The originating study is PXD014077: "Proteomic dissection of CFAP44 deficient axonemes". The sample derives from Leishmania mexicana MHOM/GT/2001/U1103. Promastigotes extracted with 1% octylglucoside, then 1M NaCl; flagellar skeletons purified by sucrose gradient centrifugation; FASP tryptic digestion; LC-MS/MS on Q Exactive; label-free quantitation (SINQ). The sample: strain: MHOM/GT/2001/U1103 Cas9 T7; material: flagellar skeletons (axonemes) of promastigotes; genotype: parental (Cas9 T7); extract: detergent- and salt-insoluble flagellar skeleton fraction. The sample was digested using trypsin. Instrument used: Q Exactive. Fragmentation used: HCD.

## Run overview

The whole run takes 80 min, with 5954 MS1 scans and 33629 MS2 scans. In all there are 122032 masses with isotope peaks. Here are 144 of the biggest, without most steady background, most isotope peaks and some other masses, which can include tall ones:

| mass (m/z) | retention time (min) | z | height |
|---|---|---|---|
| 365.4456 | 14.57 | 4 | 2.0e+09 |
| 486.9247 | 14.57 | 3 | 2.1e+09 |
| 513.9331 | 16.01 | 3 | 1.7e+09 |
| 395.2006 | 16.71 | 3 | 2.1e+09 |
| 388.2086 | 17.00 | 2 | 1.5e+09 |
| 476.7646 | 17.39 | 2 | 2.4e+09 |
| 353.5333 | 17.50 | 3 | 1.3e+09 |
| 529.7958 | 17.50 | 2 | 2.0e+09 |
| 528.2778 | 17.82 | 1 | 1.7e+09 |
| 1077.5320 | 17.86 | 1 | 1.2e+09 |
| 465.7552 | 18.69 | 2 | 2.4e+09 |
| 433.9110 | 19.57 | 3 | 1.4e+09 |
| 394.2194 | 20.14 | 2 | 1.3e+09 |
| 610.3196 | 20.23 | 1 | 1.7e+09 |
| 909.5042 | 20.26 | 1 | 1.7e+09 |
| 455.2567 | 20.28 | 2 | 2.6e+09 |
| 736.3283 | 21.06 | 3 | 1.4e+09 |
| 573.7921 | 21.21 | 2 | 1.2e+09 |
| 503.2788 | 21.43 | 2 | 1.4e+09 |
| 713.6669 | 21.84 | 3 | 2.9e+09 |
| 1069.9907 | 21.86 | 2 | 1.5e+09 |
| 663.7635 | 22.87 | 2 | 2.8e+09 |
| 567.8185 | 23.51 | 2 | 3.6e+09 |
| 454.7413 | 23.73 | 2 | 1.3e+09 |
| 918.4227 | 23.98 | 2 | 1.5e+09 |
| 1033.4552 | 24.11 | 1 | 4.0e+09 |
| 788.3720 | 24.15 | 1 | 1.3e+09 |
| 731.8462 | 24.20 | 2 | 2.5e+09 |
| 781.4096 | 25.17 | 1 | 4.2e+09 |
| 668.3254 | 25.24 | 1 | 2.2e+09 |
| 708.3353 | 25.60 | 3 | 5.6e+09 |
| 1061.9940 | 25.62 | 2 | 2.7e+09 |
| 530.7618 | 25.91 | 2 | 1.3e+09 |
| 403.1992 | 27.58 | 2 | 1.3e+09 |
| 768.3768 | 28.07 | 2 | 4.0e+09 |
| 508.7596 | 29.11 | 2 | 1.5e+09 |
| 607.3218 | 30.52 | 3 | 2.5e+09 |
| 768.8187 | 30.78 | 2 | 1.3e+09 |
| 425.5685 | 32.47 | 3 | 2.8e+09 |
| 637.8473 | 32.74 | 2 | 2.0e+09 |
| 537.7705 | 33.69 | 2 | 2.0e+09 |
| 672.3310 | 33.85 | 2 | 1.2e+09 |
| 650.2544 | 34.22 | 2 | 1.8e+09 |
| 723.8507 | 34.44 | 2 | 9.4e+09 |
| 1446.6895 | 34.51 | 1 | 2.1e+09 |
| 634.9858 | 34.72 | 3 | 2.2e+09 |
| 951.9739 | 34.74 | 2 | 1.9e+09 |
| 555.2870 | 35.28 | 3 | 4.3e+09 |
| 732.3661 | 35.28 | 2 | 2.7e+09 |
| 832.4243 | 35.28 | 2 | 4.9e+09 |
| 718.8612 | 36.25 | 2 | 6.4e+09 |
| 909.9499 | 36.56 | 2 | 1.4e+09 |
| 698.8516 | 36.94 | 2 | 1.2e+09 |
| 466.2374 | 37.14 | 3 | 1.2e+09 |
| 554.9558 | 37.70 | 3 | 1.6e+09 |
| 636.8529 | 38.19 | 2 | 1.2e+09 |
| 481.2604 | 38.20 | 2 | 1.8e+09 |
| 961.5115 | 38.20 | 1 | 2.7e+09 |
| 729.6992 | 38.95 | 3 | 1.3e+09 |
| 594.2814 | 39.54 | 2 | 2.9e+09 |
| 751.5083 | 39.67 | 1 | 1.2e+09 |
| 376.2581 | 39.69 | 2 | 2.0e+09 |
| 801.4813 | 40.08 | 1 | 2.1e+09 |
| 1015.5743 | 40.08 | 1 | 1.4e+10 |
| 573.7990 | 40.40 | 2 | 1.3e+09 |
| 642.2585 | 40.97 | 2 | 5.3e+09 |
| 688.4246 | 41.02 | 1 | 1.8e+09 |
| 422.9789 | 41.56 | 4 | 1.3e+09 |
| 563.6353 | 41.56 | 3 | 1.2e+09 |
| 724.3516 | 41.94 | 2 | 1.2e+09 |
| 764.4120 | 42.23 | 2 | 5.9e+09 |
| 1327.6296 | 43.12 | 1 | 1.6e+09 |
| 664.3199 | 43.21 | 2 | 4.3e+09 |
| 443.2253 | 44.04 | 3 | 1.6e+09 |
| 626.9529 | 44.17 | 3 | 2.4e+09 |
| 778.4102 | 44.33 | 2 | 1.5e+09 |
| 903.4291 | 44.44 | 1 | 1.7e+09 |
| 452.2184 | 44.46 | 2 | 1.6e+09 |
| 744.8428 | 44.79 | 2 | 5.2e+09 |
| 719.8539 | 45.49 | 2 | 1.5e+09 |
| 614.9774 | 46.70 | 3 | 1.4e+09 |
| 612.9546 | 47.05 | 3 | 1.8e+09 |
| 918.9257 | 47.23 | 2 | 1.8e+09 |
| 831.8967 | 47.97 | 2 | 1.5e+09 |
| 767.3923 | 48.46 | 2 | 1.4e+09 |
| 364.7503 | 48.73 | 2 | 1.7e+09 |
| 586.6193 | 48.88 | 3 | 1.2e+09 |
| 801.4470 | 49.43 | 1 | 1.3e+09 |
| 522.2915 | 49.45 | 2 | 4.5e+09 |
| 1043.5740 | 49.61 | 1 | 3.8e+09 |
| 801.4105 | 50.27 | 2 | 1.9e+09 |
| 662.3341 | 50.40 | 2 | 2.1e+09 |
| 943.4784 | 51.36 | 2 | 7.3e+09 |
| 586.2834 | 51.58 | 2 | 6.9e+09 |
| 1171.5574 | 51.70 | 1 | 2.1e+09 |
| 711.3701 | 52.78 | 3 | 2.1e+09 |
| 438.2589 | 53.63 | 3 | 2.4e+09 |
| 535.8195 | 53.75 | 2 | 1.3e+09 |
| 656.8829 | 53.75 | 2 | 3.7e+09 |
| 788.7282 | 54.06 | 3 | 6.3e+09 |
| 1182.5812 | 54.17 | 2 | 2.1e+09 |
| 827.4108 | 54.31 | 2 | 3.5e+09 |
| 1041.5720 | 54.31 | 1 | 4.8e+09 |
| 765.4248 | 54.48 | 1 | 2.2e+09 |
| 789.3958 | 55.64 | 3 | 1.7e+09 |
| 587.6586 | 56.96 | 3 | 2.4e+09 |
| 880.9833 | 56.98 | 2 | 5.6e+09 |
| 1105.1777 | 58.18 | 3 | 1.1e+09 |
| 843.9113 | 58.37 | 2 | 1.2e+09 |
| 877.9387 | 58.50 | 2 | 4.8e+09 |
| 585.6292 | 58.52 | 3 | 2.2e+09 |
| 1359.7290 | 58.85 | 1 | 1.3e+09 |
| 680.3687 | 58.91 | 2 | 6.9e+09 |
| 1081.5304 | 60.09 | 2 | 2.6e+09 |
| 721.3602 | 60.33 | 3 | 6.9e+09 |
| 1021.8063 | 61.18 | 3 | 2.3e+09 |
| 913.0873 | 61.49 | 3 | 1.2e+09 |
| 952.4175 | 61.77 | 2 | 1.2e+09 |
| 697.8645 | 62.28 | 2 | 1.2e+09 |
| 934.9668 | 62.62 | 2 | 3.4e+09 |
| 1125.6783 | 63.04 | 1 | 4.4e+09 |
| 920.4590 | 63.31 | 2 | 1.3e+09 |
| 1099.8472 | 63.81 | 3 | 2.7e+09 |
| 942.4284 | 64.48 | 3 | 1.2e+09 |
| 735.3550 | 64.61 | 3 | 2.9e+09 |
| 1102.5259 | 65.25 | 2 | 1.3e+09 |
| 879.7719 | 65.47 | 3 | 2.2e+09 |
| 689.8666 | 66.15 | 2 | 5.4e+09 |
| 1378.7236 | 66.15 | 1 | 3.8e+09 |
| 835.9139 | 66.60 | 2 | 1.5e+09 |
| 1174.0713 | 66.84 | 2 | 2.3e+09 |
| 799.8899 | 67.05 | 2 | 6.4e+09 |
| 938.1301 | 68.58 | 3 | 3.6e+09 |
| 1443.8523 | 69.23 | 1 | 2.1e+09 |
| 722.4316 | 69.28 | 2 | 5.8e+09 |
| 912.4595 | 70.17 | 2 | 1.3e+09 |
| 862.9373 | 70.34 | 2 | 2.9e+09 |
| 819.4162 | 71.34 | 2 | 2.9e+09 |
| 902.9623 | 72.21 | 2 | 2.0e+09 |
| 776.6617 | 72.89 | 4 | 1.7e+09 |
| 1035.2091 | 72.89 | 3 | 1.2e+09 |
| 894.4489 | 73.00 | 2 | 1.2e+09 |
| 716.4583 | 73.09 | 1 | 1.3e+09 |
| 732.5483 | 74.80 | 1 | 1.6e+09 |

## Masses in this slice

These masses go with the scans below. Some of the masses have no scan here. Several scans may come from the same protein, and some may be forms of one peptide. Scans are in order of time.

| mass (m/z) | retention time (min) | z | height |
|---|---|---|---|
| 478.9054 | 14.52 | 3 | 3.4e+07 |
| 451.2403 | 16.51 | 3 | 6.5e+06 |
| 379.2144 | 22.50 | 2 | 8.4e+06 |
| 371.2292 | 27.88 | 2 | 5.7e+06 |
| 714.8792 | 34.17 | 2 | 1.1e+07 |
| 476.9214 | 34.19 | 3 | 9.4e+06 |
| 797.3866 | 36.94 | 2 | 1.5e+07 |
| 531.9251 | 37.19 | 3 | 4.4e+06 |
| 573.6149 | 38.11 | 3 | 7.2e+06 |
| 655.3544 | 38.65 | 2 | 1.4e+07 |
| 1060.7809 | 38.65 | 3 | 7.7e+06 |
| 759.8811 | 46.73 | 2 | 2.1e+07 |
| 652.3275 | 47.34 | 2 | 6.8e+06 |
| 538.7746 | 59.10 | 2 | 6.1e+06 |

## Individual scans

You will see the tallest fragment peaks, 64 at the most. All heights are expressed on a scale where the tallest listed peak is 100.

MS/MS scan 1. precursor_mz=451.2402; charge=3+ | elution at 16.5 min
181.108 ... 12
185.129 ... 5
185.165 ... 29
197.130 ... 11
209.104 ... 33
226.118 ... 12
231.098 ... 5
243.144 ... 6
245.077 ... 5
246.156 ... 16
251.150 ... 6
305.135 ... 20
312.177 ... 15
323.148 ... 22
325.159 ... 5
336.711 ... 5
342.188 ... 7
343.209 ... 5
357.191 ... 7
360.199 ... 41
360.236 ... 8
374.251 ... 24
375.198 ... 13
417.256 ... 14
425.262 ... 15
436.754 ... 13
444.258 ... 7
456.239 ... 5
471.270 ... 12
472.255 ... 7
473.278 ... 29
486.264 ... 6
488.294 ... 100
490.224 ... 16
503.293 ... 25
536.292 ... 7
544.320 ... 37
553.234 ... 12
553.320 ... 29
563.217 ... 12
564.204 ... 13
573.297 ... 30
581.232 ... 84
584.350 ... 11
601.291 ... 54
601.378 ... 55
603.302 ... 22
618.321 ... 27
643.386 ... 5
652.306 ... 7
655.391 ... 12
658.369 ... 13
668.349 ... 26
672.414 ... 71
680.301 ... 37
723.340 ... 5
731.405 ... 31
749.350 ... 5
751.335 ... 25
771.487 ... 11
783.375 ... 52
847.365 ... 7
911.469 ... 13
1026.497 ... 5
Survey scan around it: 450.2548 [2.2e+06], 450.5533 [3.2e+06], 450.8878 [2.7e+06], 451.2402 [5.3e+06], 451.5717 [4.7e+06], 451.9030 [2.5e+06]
Fragment annotation:
m/z 417.256: y3
m/z 488.294: y4
m/z 601.378: y5
m/z 672.414: y6
m/z 336.711: y6 2+
m/z 771.487: y7
m/z 209.104: b2
m/z 323.148: b3
m/z 581.232: b5
m/z 680.301: b6
m/z 751.335: b7
m/z 603.302: b11 2+
m/z 471.270: y4-NH3
m/z 584.350: y5-NH3
m/z 655.391: y6-NH3
m/z 305.135: b3-H2O
m/z 563.217: b5-H2O
m/z 564.204: b5-NH3
m/z 181.108: a2
m/z 553.234: a5
m/z 652.306: a6
m/z 723.340: a7
m/z 185.129: int AI
m/z 342.188: int ANR
Peptide: HANEEVAIANRK (confidence 99%)
Protein: Uncharacterized protein (LMXM_11_0310, E9ANH7)

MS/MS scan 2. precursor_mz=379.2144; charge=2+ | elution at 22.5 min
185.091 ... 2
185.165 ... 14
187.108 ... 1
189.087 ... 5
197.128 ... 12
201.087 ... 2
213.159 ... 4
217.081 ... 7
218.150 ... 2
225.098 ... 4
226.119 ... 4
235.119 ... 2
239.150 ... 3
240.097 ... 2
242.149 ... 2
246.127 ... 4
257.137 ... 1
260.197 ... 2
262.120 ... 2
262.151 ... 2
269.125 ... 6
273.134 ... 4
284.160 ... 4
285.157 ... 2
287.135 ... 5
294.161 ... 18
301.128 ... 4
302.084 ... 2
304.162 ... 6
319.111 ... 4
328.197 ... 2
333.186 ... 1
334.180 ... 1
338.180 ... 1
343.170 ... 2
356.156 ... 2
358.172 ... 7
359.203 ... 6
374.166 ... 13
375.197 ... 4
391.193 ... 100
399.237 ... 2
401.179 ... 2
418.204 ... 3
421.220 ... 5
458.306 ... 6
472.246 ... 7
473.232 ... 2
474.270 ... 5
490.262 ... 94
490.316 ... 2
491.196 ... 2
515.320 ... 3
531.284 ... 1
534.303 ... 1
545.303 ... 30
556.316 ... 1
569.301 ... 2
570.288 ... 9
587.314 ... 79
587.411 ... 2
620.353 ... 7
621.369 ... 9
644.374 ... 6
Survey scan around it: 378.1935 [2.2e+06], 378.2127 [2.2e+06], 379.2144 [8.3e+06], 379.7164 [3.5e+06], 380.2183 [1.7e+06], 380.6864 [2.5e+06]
Fragment annotation:
m/z 304.162: y2
m/z 391.193: y3
m/z 490.262: y4
m/z 587.314: y5
m/z 294.161: y5 2+
m/z 287.135: y2-NH3
m/z 374.166: y3-NH3
m/z 473.232: y4-NH3
m/z 569.301: y5-H2O
m/z 570.288: y5-NH3
m/z 285.157: y5-H2O 2+
m/z 187.108: int VS
m/z 189.087: int SE-CO
m/z 197.128: int PV
m/z 217.081: int SE
m/z 284.160: int PVS
Peptide: GLPVSER (confidence 85%)
Protein: Kinetoplast-associated protein (LMXM_36_5845, E9AU19)

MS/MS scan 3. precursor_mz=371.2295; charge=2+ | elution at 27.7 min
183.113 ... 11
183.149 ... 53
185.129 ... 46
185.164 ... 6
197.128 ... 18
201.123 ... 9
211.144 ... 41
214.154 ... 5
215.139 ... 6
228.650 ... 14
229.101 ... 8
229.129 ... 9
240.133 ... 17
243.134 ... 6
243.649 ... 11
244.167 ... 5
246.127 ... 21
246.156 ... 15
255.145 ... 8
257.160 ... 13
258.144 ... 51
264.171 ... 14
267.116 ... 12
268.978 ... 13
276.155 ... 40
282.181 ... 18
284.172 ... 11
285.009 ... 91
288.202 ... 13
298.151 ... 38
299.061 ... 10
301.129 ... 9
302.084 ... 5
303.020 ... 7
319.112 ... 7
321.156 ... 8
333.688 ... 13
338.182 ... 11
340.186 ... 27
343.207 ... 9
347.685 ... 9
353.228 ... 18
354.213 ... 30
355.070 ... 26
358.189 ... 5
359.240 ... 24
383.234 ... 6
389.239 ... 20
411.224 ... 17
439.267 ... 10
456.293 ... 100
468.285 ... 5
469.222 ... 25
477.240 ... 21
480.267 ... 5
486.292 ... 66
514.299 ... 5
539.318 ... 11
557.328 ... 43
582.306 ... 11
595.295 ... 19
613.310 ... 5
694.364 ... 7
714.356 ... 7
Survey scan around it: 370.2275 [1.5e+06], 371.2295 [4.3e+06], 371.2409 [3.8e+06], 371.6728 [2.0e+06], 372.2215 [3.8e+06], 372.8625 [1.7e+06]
Fragment annotation:
m/z 276.155: y2
m/z 389.239: y3
m/z 486.292: y4
m/z 243.649: y4 2+
m/z 557.328: y5
m/z 185.129: b2
m/z 258.144: y2-H2O
m/z 468.285: y4-H2O
m/z 539.318: y5-H2O
m/z 282.181: int LAP
m/z 340.186: int PLE
m/z 411.224: int APLE
Peptide: ALAPLEK (confidence 95%)
Protein: Coatomer subunit zeta (LMXM_34_0110, E9B5P9)

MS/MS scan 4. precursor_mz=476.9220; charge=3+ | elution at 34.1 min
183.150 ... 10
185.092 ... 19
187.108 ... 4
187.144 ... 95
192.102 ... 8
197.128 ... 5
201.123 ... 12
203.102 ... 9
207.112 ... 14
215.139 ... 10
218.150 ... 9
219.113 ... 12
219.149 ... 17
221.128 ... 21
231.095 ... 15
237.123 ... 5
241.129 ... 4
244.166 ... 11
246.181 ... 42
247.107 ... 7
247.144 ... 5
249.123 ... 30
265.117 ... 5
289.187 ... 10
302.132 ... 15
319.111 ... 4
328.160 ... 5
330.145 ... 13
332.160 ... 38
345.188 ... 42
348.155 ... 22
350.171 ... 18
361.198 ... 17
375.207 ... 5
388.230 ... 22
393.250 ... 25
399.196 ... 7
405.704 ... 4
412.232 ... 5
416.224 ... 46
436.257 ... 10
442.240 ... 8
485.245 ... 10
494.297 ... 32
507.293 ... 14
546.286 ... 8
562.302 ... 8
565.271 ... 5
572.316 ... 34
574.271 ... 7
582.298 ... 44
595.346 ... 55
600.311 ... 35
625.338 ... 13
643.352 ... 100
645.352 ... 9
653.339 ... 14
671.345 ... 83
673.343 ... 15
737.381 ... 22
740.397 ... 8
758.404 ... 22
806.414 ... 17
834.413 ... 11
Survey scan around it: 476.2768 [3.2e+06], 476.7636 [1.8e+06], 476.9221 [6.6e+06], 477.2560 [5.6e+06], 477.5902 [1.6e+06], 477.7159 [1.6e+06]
Fragment annotation:
m/z 246.181: y2
m/z 393.250: y3
m/z 197.128: y3 2+
m/z 494.297: y4
m/z 595.346: y5
m/z 758.404: y6
m/z 345.188: b3
m/z 416.224: b4
m/z 600.311: b6
m/z 671.345: b7
m/z 834.413: b8
m/z 740.397: y6-H2O
m/z 328.160: b3-NH3
m/z 399.196: b4-NH3
m/z 582.298: b6-H2O
m/z 653.339: b7-H2O
m/z 388.230: a4
m/z 572.316: a6
m/z 643.352: a7
m/z 806.414: a8
m/z 332.160: int TTF-H2O
m/z 350.171: int TTF
m/z 412.232: int RAPS
Peptide: STRAPSAYTTFVK (confidence 99%)
Protein: Kinetoplast-associated protein (LMXM_36_5845, E9AU19)
Likely co-fragmented peptide: TITEAFAAK, 2+, precursor 476.26. Ions: b2 215.139, y2 218.150, y3 289.187, y4 436.257, y5 507.293, y7 737.381

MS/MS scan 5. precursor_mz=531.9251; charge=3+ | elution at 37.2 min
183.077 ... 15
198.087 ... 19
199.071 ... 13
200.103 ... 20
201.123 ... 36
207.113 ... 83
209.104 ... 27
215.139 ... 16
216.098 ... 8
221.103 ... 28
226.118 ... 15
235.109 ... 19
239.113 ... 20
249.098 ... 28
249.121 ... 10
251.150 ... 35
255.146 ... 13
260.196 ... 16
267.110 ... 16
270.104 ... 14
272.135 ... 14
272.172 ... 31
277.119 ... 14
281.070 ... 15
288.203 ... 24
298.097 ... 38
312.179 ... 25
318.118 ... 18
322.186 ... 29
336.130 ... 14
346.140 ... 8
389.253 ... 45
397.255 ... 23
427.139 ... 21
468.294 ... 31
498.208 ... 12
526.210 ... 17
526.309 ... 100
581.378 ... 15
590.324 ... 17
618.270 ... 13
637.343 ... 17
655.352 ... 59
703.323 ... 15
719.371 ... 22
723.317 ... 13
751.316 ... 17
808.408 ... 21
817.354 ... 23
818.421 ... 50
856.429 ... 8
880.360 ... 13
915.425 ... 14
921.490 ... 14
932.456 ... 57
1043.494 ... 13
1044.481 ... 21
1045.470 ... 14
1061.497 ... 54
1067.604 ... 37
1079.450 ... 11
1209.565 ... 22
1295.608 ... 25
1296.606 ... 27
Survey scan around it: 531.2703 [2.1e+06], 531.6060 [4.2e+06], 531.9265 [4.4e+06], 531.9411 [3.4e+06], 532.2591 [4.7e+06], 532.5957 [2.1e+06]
Fragment annotation:
m/z 288.203: y2
m/z 389.253: y3
m/z 526.309: y4
m/z 655.352: y5
m/z 818.421: y6
m/z 932.456: y7
m/z 1061.497: y8
m/z 1295.608: y10
m/z 255.146: y4-NH3 2+
m/z 637.343: y5-H2O
m/z 915.425: y7-NH3
m/z 1043.494: y8-H2O
m/z 1044.481: y8-NH3
m/z 703.323: y11-H2O 2+
m/z 1296.606: y10 isotope
Peptide: VAQSFENYEHTLR (confidence 99%)
Protein: PX domain-containing protein (LMXM_14_0220, E9APL5)

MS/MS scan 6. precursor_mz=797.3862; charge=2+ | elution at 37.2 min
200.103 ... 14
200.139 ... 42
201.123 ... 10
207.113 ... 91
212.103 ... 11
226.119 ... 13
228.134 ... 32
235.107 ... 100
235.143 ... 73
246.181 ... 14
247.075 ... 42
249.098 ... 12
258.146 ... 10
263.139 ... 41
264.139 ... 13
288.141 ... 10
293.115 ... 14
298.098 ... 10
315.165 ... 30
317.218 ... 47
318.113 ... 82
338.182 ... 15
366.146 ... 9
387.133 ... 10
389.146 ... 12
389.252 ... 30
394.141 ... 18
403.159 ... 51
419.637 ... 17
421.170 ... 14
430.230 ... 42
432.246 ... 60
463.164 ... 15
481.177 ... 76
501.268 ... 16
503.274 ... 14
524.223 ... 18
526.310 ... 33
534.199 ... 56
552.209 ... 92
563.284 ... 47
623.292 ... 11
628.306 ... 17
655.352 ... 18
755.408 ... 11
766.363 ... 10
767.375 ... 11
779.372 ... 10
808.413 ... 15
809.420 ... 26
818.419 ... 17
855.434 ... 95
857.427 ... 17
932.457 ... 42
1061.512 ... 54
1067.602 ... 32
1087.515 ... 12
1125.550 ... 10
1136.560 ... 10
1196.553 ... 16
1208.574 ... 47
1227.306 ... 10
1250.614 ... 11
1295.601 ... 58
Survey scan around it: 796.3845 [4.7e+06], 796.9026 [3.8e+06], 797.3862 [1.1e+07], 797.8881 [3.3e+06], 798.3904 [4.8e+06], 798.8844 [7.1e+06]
The same neutral mass as scan 5, at another charge and at about the same time. Shared peaks include scan 5's y3, y4, y5, y6, y7, y8 and y10.
Fragment annotation:
m/z 389.252: y3
m/z 526.310: y4
m/z 655.352: y5
m/z 818.419: y6
m/z 932.457: y7
m/z 1061.512: y8
m/z 1208.574: y9
m/z 1295.601: y10
Peptide: VAQSFENYEHTLR (confidence 99%)
Protein: PX domain-containing protein (LMXM_14_0220, E9APL5)

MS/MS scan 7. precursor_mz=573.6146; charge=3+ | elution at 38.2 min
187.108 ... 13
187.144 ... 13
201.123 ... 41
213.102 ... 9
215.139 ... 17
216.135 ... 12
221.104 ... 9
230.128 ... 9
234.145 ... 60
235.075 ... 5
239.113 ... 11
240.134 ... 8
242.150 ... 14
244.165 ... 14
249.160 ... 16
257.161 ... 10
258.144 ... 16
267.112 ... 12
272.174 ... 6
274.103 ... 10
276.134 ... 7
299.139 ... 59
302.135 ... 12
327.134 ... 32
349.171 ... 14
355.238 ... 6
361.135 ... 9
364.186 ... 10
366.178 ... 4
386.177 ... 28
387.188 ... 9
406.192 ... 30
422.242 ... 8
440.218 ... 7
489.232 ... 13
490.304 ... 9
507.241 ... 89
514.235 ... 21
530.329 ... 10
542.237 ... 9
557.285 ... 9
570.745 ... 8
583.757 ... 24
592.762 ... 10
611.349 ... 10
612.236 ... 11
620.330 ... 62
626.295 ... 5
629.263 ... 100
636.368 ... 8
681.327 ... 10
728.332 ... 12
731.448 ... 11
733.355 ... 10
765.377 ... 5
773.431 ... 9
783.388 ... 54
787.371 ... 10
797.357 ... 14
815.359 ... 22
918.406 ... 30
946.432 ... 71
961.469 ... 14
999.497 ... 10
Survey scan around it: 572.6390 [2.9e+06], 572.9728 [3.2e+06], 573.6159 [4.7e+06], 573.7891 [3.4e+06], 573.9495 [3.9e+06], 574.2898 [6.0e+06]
Fragment annotation:
m/z 422.242: y3
m/z 636.368: y5
m/z 773.431: y6
m/z 386.177: b4
m/z 514.235: b6
m/z 629.263: b7
m/z 728.332: b8
m/z 815.359: b9
m/z 542.237: b11 2+
m/z 592.762: b12 2+
m/z 257.161: y2-H2O
m/z 258.144: y2-NH3
m/z 612.236: b7-NH3
m/z 797.357: b9-H2O
m/z 583.757: b12-H2O 2+
m/z 787.371: a9
m/z 302.135: int DVS
Peptide: RGGDAGDVSMHTLFQK (confidence 99%)
Protein: Uncharacterized protein (LMXM_11_0310, E9ANH7)
Likely co-fragmented peptide: SIYYITGDSK, 2+, precursor 573.79. Ions: b2 201.123, y2 234.145, y3 349.171, b3 364.186, y4 406.192, y5 507.241, y7 783.388

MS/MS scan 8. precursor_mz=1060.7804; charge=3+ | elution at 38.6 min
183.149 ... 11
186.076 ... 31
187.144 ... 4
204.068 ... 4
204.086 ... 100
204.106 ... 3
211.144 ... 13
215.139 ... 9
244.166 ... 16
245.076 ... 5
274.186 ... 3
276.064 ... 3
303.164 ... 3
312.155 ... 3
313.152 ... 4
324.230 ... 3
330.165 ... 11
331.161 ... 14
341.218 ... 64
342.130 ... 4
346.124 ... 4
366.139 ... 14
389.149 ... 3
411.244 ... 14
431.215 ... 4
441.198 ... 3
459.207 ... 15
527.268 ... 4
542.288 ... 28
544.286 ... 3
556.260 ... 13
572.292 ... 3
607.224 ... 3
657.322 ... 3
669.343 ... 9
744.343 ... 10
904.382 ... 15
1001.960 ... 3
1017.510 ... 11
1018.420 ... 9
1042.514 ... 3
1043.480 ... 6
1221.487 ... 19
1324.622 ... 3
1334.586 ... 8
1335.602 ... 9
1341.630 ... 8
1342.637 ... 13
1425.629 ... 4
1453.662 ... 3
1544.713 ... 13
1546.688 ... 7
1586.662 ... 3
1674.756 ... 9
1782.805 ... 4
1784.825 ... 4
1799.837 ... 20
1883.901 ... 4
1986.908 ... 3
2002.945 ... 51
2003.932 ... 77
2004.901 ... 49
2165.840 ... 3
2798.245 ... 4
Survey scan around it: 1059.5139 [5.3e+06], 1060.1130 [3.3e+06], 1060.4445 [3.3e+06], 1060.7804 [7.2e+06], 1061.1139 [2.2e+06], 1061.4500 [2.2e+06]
Fragment annotation:
m/z 274.186: y2
m/z 411.244: y3
m/z 542.288: y4
m/z 657.322: y5
m/z 744.343: y6
m/z 904.382: y7
m/z 1018.420: y8
m/z 1341.630: y11
m/z 215.139: b2
m/z 330.165: b3
m/z 459.207: b4
m/z 556.260: b5
m/z 669.343: b6
m/z 1324.622: y11-NH3
m/z 1453.662: y12-NH3
m/z 312.155: b3-H2O
m/z 441.198: b4-H2O
m/z 187.144: a2
m/z 431.215: a4
m/z 186.076: oxonium HexNAc-H2O
m/z 204.086: oxonium HexNAc
m/z 366.139: oxonium HexHexNAc
m/z 1001.960: Y1 2+
m/z 1799.837: Y0
m/z 2002.945: Y1
m/z 183.149: int PI-CO
m/z 211.144: int PI
m/z 245.076: int DE
m/z 324.230: int PII
m/z 341.218: int IIN
m/z 342.130: int DEP
m/z 346.124: int TDE
m/z 1342.637: y11 isotope
m/z 2003.932: Y1 isotope
Peptide: ITDEPIIN[Glycan:HexNAc2Hex6]C[Carbamidomethyl]SDMHVR with an M+2 precursor (confidence 90%)
Protein: Amastin-like surface protein-like protein (LMXM_29_0870, E9B0L6)

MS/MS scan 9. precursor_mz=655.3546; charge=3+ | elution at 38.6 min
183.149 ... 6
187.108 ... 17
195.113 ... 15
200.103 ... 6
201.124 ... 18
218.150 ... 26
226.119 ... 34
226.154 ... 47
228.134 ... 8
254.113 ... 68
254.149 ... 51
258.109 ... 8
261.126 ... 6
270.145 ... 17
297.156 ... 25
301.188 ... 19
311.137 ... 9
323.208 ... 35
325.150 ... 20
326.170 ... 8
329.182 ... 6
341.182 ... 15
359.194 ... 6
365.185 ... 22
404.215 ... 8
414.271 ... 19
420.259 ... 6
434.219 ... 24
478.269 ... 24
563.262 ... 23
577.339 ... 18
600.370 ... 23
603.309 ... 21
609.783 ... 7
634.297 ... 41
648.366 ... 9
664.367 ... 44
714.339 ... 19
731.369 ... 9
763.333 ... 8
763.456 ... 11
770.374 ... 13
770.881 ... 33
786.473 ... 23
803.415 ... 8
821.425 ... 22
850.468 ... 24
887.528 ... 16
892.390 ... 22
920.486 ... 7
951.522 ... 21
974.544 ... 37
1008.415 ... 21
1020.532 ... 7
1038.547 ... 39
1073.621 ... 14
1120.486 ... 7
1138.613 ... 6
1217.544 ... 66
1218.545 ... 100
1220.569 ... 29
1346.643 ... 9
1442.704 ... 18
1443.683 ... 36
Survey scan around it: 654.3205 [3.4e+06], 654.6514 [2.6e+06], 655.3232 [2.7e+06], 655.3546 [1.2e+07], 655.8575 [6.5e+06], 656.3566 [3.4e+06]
Fragment annotation:
m/z 218.150: y2
m/z 404.215: y4
m/z 603.309: y6
m/z 731.369: y7
m/z 228.134: b2
m/z 821.425: b7
m/z 920.486: b8
m/z 201.124: y2-NH3
m/z 714.339: y7-NH3
m/z 803.415: b7-H2O
Peptide: VQQHQSLVAAAVQAQADAK with an M+1 precursor (confidence 85%)
Protein: Uncharacterized protein (LMXM_11_0310, E9ANH7)

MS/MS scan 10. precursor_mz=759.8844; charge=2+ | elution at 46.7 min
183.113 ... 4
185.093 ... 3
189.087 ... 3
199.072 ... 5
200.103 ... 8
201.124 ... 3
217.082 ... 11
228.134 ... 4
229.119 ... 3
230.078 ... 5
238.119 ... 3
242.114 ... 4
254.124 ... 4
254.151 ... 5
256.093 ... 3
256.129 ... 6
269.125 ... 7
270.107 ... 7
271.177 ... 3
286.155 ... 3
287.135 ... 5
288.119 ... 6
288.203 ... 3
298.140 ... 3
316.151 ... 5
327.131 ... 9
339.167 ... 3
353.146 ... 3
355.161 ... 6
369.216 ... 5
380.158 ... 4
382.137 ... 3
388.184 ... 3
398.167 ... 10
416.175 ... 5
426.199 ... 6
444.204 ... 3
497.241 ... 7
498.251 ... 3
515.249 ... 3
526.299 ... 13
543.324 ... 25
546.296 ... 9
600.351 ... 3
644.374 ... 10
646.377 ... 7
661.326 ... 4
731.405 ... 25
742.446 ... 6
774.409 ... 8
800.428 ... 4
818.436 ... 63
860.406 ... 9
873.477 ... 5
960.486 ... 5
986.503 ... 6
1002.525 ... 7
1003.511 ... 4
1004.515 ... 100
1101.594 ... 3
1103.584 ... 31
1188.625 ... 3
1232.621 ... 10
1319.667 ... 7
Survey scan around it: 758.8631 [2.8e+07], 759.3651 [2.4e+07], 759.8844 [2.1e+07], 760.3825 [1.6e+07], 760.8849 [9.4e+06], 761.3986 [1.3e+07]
Fragment annotation:
m/z 288.203: y2
m/z 543.324: y5
m/z 644.374: y6
m/z 731.405: y7
m/z 818.436: y8
m/z 1004.515: y9
m/z 1103.584: y10
m/z 1232.621: y11
m/z 1319.667: y12
m/z 200.103: b3
m/z 287.135: b4
m/z 416.175: b5
m/z 515.249: b6
m/z 271.177: y2-NH3
m/z 526.299: y5-NH3
m/z 800.428: y8-H2O
m/z 986.503: y9-H2O
m/z 269.125: b4-H2O
m/z 398.167: b5-H2O
m/z 388.184: a5
m/z 185.093: int PS
m/z 189.087: int ST
m/z 199.072: int SE-H2O
m/z 201.124: int EV-CO
m/z 217.082: int SE
m/z 229.119: int EV
m/z 238.119: int PSA-H2O
m/z 256.129: int PSA
m/z 270.107: int ASE-H2O
m/z 286.155: int VW
m/z 288.119: int ASE
m/z 298.140: int SEV-H2O
m/z 316.151: int SEV
m/z 369.216: int PSAL
Peptide: GAASEVWSSTPSALR (confidence 99%)
Protein: Amastin-like surface protein-like protein (LMXM_29_0870, E9B0L6)

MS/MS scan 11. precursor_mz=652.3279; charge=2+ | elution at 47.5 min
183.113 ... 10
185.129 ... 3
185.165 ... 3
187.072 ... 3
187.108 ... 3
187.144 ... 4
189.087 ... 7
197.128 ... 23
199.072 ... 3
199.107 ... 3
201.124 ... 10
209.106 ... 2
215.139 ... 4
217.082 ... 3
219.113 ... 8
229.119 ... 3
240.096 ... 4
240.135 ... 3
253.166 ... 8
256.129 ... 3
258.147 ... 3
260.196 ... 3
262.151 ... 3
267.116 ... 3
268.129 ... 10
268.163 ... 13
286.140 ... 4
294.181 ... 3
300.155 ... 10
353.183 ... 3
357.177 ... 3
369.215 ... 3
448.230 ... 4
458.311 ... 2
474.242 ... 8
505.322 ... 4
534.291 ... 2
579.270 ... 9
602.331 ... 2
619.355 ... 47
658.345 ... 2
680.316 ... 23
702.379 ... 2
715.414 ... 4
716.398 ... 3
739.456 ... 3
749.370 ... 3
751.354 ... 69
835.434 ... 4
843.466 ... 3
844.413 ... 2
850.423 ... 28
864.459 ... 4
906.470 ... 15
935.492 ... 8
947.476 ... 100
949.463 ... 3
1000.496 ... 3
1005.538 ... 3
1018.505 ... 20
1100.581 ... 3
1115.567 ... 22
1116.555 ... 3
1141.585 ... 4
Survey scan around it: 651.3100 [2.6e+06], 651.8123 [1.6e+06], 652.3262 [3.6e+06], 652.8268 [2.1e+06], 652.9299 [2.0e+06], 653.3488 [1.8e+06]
Fragment annotation:
m/z 262.151: y2
m/z 448.230: y3
m/z 579.270: y4
m/z 680.316: y5
m/z 751.354: y6
m/z 850.423: y7
m/z 947.476: y8
m/z 474.242: y8 2+
m/z 1018.505: y9
m/z 1115.567: y10
m/z 189.087: b2
m/z 286.140: b3
m/z 357.177: b4
m/z 1000.496: y9-H2O
m/z 268.129: b3-H2O
m/z 258.147: a3
m/z 197.128: int PV
m/z 256.129: int SPA
m/z 268.163: int APV
m/z 353.183: int SPAP
m/z 369.215: int PVAT
Peptide: TSPAPVATMWSR (confidence 99%)
Protein: Uncharacterized protein (LMXM_11_0310, E9ANH7)

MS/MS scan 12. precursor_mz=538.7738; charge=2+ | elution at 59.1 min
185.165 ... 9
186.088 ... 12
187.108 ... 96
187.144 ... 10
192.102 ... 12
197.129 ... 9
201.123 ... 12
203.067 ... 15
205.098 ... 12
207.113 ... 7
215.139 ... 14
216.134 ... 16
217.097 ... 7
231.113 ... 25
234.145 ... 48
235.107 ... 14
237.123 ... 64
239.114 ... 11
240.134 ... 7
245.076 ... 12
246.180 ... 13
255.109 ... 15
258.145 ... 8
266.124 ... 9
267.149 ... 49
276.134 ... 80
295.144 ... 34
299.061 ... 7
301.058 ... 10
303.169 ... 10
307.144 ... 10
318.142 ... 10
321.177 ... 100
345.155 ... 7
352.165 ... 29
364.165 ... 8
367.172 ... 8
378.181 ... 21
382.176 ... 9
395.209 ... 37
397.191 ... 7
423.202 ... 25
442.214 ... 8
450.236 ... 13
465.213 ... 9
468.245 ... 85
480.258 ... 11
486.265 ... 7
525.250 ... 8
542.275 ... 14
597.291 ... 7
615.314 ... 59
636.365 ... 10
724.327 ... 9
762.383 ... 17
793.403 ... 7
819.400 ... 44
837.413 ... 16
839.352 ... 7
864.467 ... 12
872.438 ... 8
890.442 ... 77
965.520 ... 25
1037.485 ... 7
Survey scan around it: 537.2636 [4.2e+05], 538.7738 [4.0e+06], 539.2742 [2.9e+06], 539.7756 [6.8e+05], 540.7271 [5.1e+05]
Fragment annotation:
m/z 234.145: y2
m/z 321.177: y3
m/z 468.245: y4
m/z 615.314: y5
m/z 762.383: y6
m/z 819.400: y7
m/z 890.442: y8
m/z 187.108: b2
m/z 258.145: b3
m/z 216.134: y2-H2O
m/z 303.169: y3-H2O
m/z 450.236: y4-H2O
m/z 872.438: y8-H2O
m/z 240.134: b3-H2O
m/z 205.098: int GF
m/z 207.113: int FS-CO
m/z 217.097: int FS-H2O
m/z 235.107: int FS
m/z 267.149: int FF-CO
m/z 276.134: int AGF
m/z 295.144: int FF
m/z 352.165: int GFF
m/z 364.165: int FFS-H2O
m/z 382.176: int FFS
m/z 423.202: int AGFF
m/z 442.214: int FFF
Peptide: SVAGFFFSSK (confidence 99%)
Protein: PX domain-containing protein (LMXM_14_0220, E9APL5)

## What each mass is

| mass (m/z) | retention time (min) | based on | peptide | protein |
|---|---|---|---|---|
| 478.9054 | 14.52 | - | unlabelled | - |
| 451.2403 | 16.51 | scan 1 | HANEEVAIANRK | Uncharacterized protein (E9ANH7) |
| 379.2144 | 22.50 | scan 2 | GLPVSER | Kinetoplast-associated protein (E9AU19) |
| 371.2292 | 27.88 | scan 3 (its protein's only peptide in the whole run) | ALAPLEK | Coatomer subunit zeta (E9B5P9) (rests on one peptide) |
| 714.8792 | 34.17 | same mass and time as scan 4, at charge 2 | STRAPSAYTTFVK | Kinetoplast-associated protein (E9AU19) |
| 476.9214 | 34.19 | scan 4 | STRAPSAYTTFVK | Kinetoplast-associated protein (E9AU19) |
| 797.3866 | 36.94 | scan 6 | VAQSFENYEHTLR | PX domain-containing protein (E9APL5) |
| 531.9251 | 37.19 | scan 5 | VAQSFENYEHTLR | PX domain-containing protein (E9APL5) |
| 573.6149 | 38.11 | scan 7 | RGGDAGDVSMHTLFQK | Uncharacterized protein (E9ANH7) |
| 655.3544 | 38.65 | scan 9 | VQQHQSLVAAAVQAQADAK with an M+1 precursor | Uncharacterized protein (E9ANH7) |
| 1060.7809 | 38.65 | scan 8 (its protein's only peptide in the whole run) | ITDEPIIN[Glycan:HexNAc2Hex6]C[Carbamidomethyl]SDMHVR with an M+2 precursor | Amastin-like surface protein-like protein (E9B0L6) (rests on one peptide) |
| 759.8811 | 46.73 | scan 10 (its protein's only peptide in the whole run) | GAASEVWSSTPSALR | Amastin-like surface protein-like protein (E9B0L6) (rests on one peptide) |
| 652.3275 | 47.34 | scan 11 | TSPAPVATMWSR | Uncharacterized protein (E9ANH7) |
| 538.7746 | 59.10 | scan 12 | SVAGFFFSSK | PX domain-containing protein (E9APL5) |

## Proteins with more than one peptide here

- Scans 1, 7, 9 and 11: 4 peptides of Uncharacterized protein (LMXM_11_0310, E9ANH7). These scans cover residues 252-270, 377-388, 599-614 and 1638-1649 of its 1801 residues.
- Scans 2 and 4: 2 peptides of Kinetoplast-associated protein (LMXM_36_5845, E9AU19). These scans cover residues 29-35 and 81-93 of its 124 residues.
- Scans 5, 6 and 12: 2 peptides of PX domain-containing protein (LMXM_14_0220, E9APL5). These scans cover residues 187-196 and 282-294 of its 454 residues.
- Scans 8 and 10: 2 peptides of Amastin-like surface protein-like protein (LMXM_29_0870, E9B0L6). These scans cover residues 81-95 and 208-222 of its 222 residues.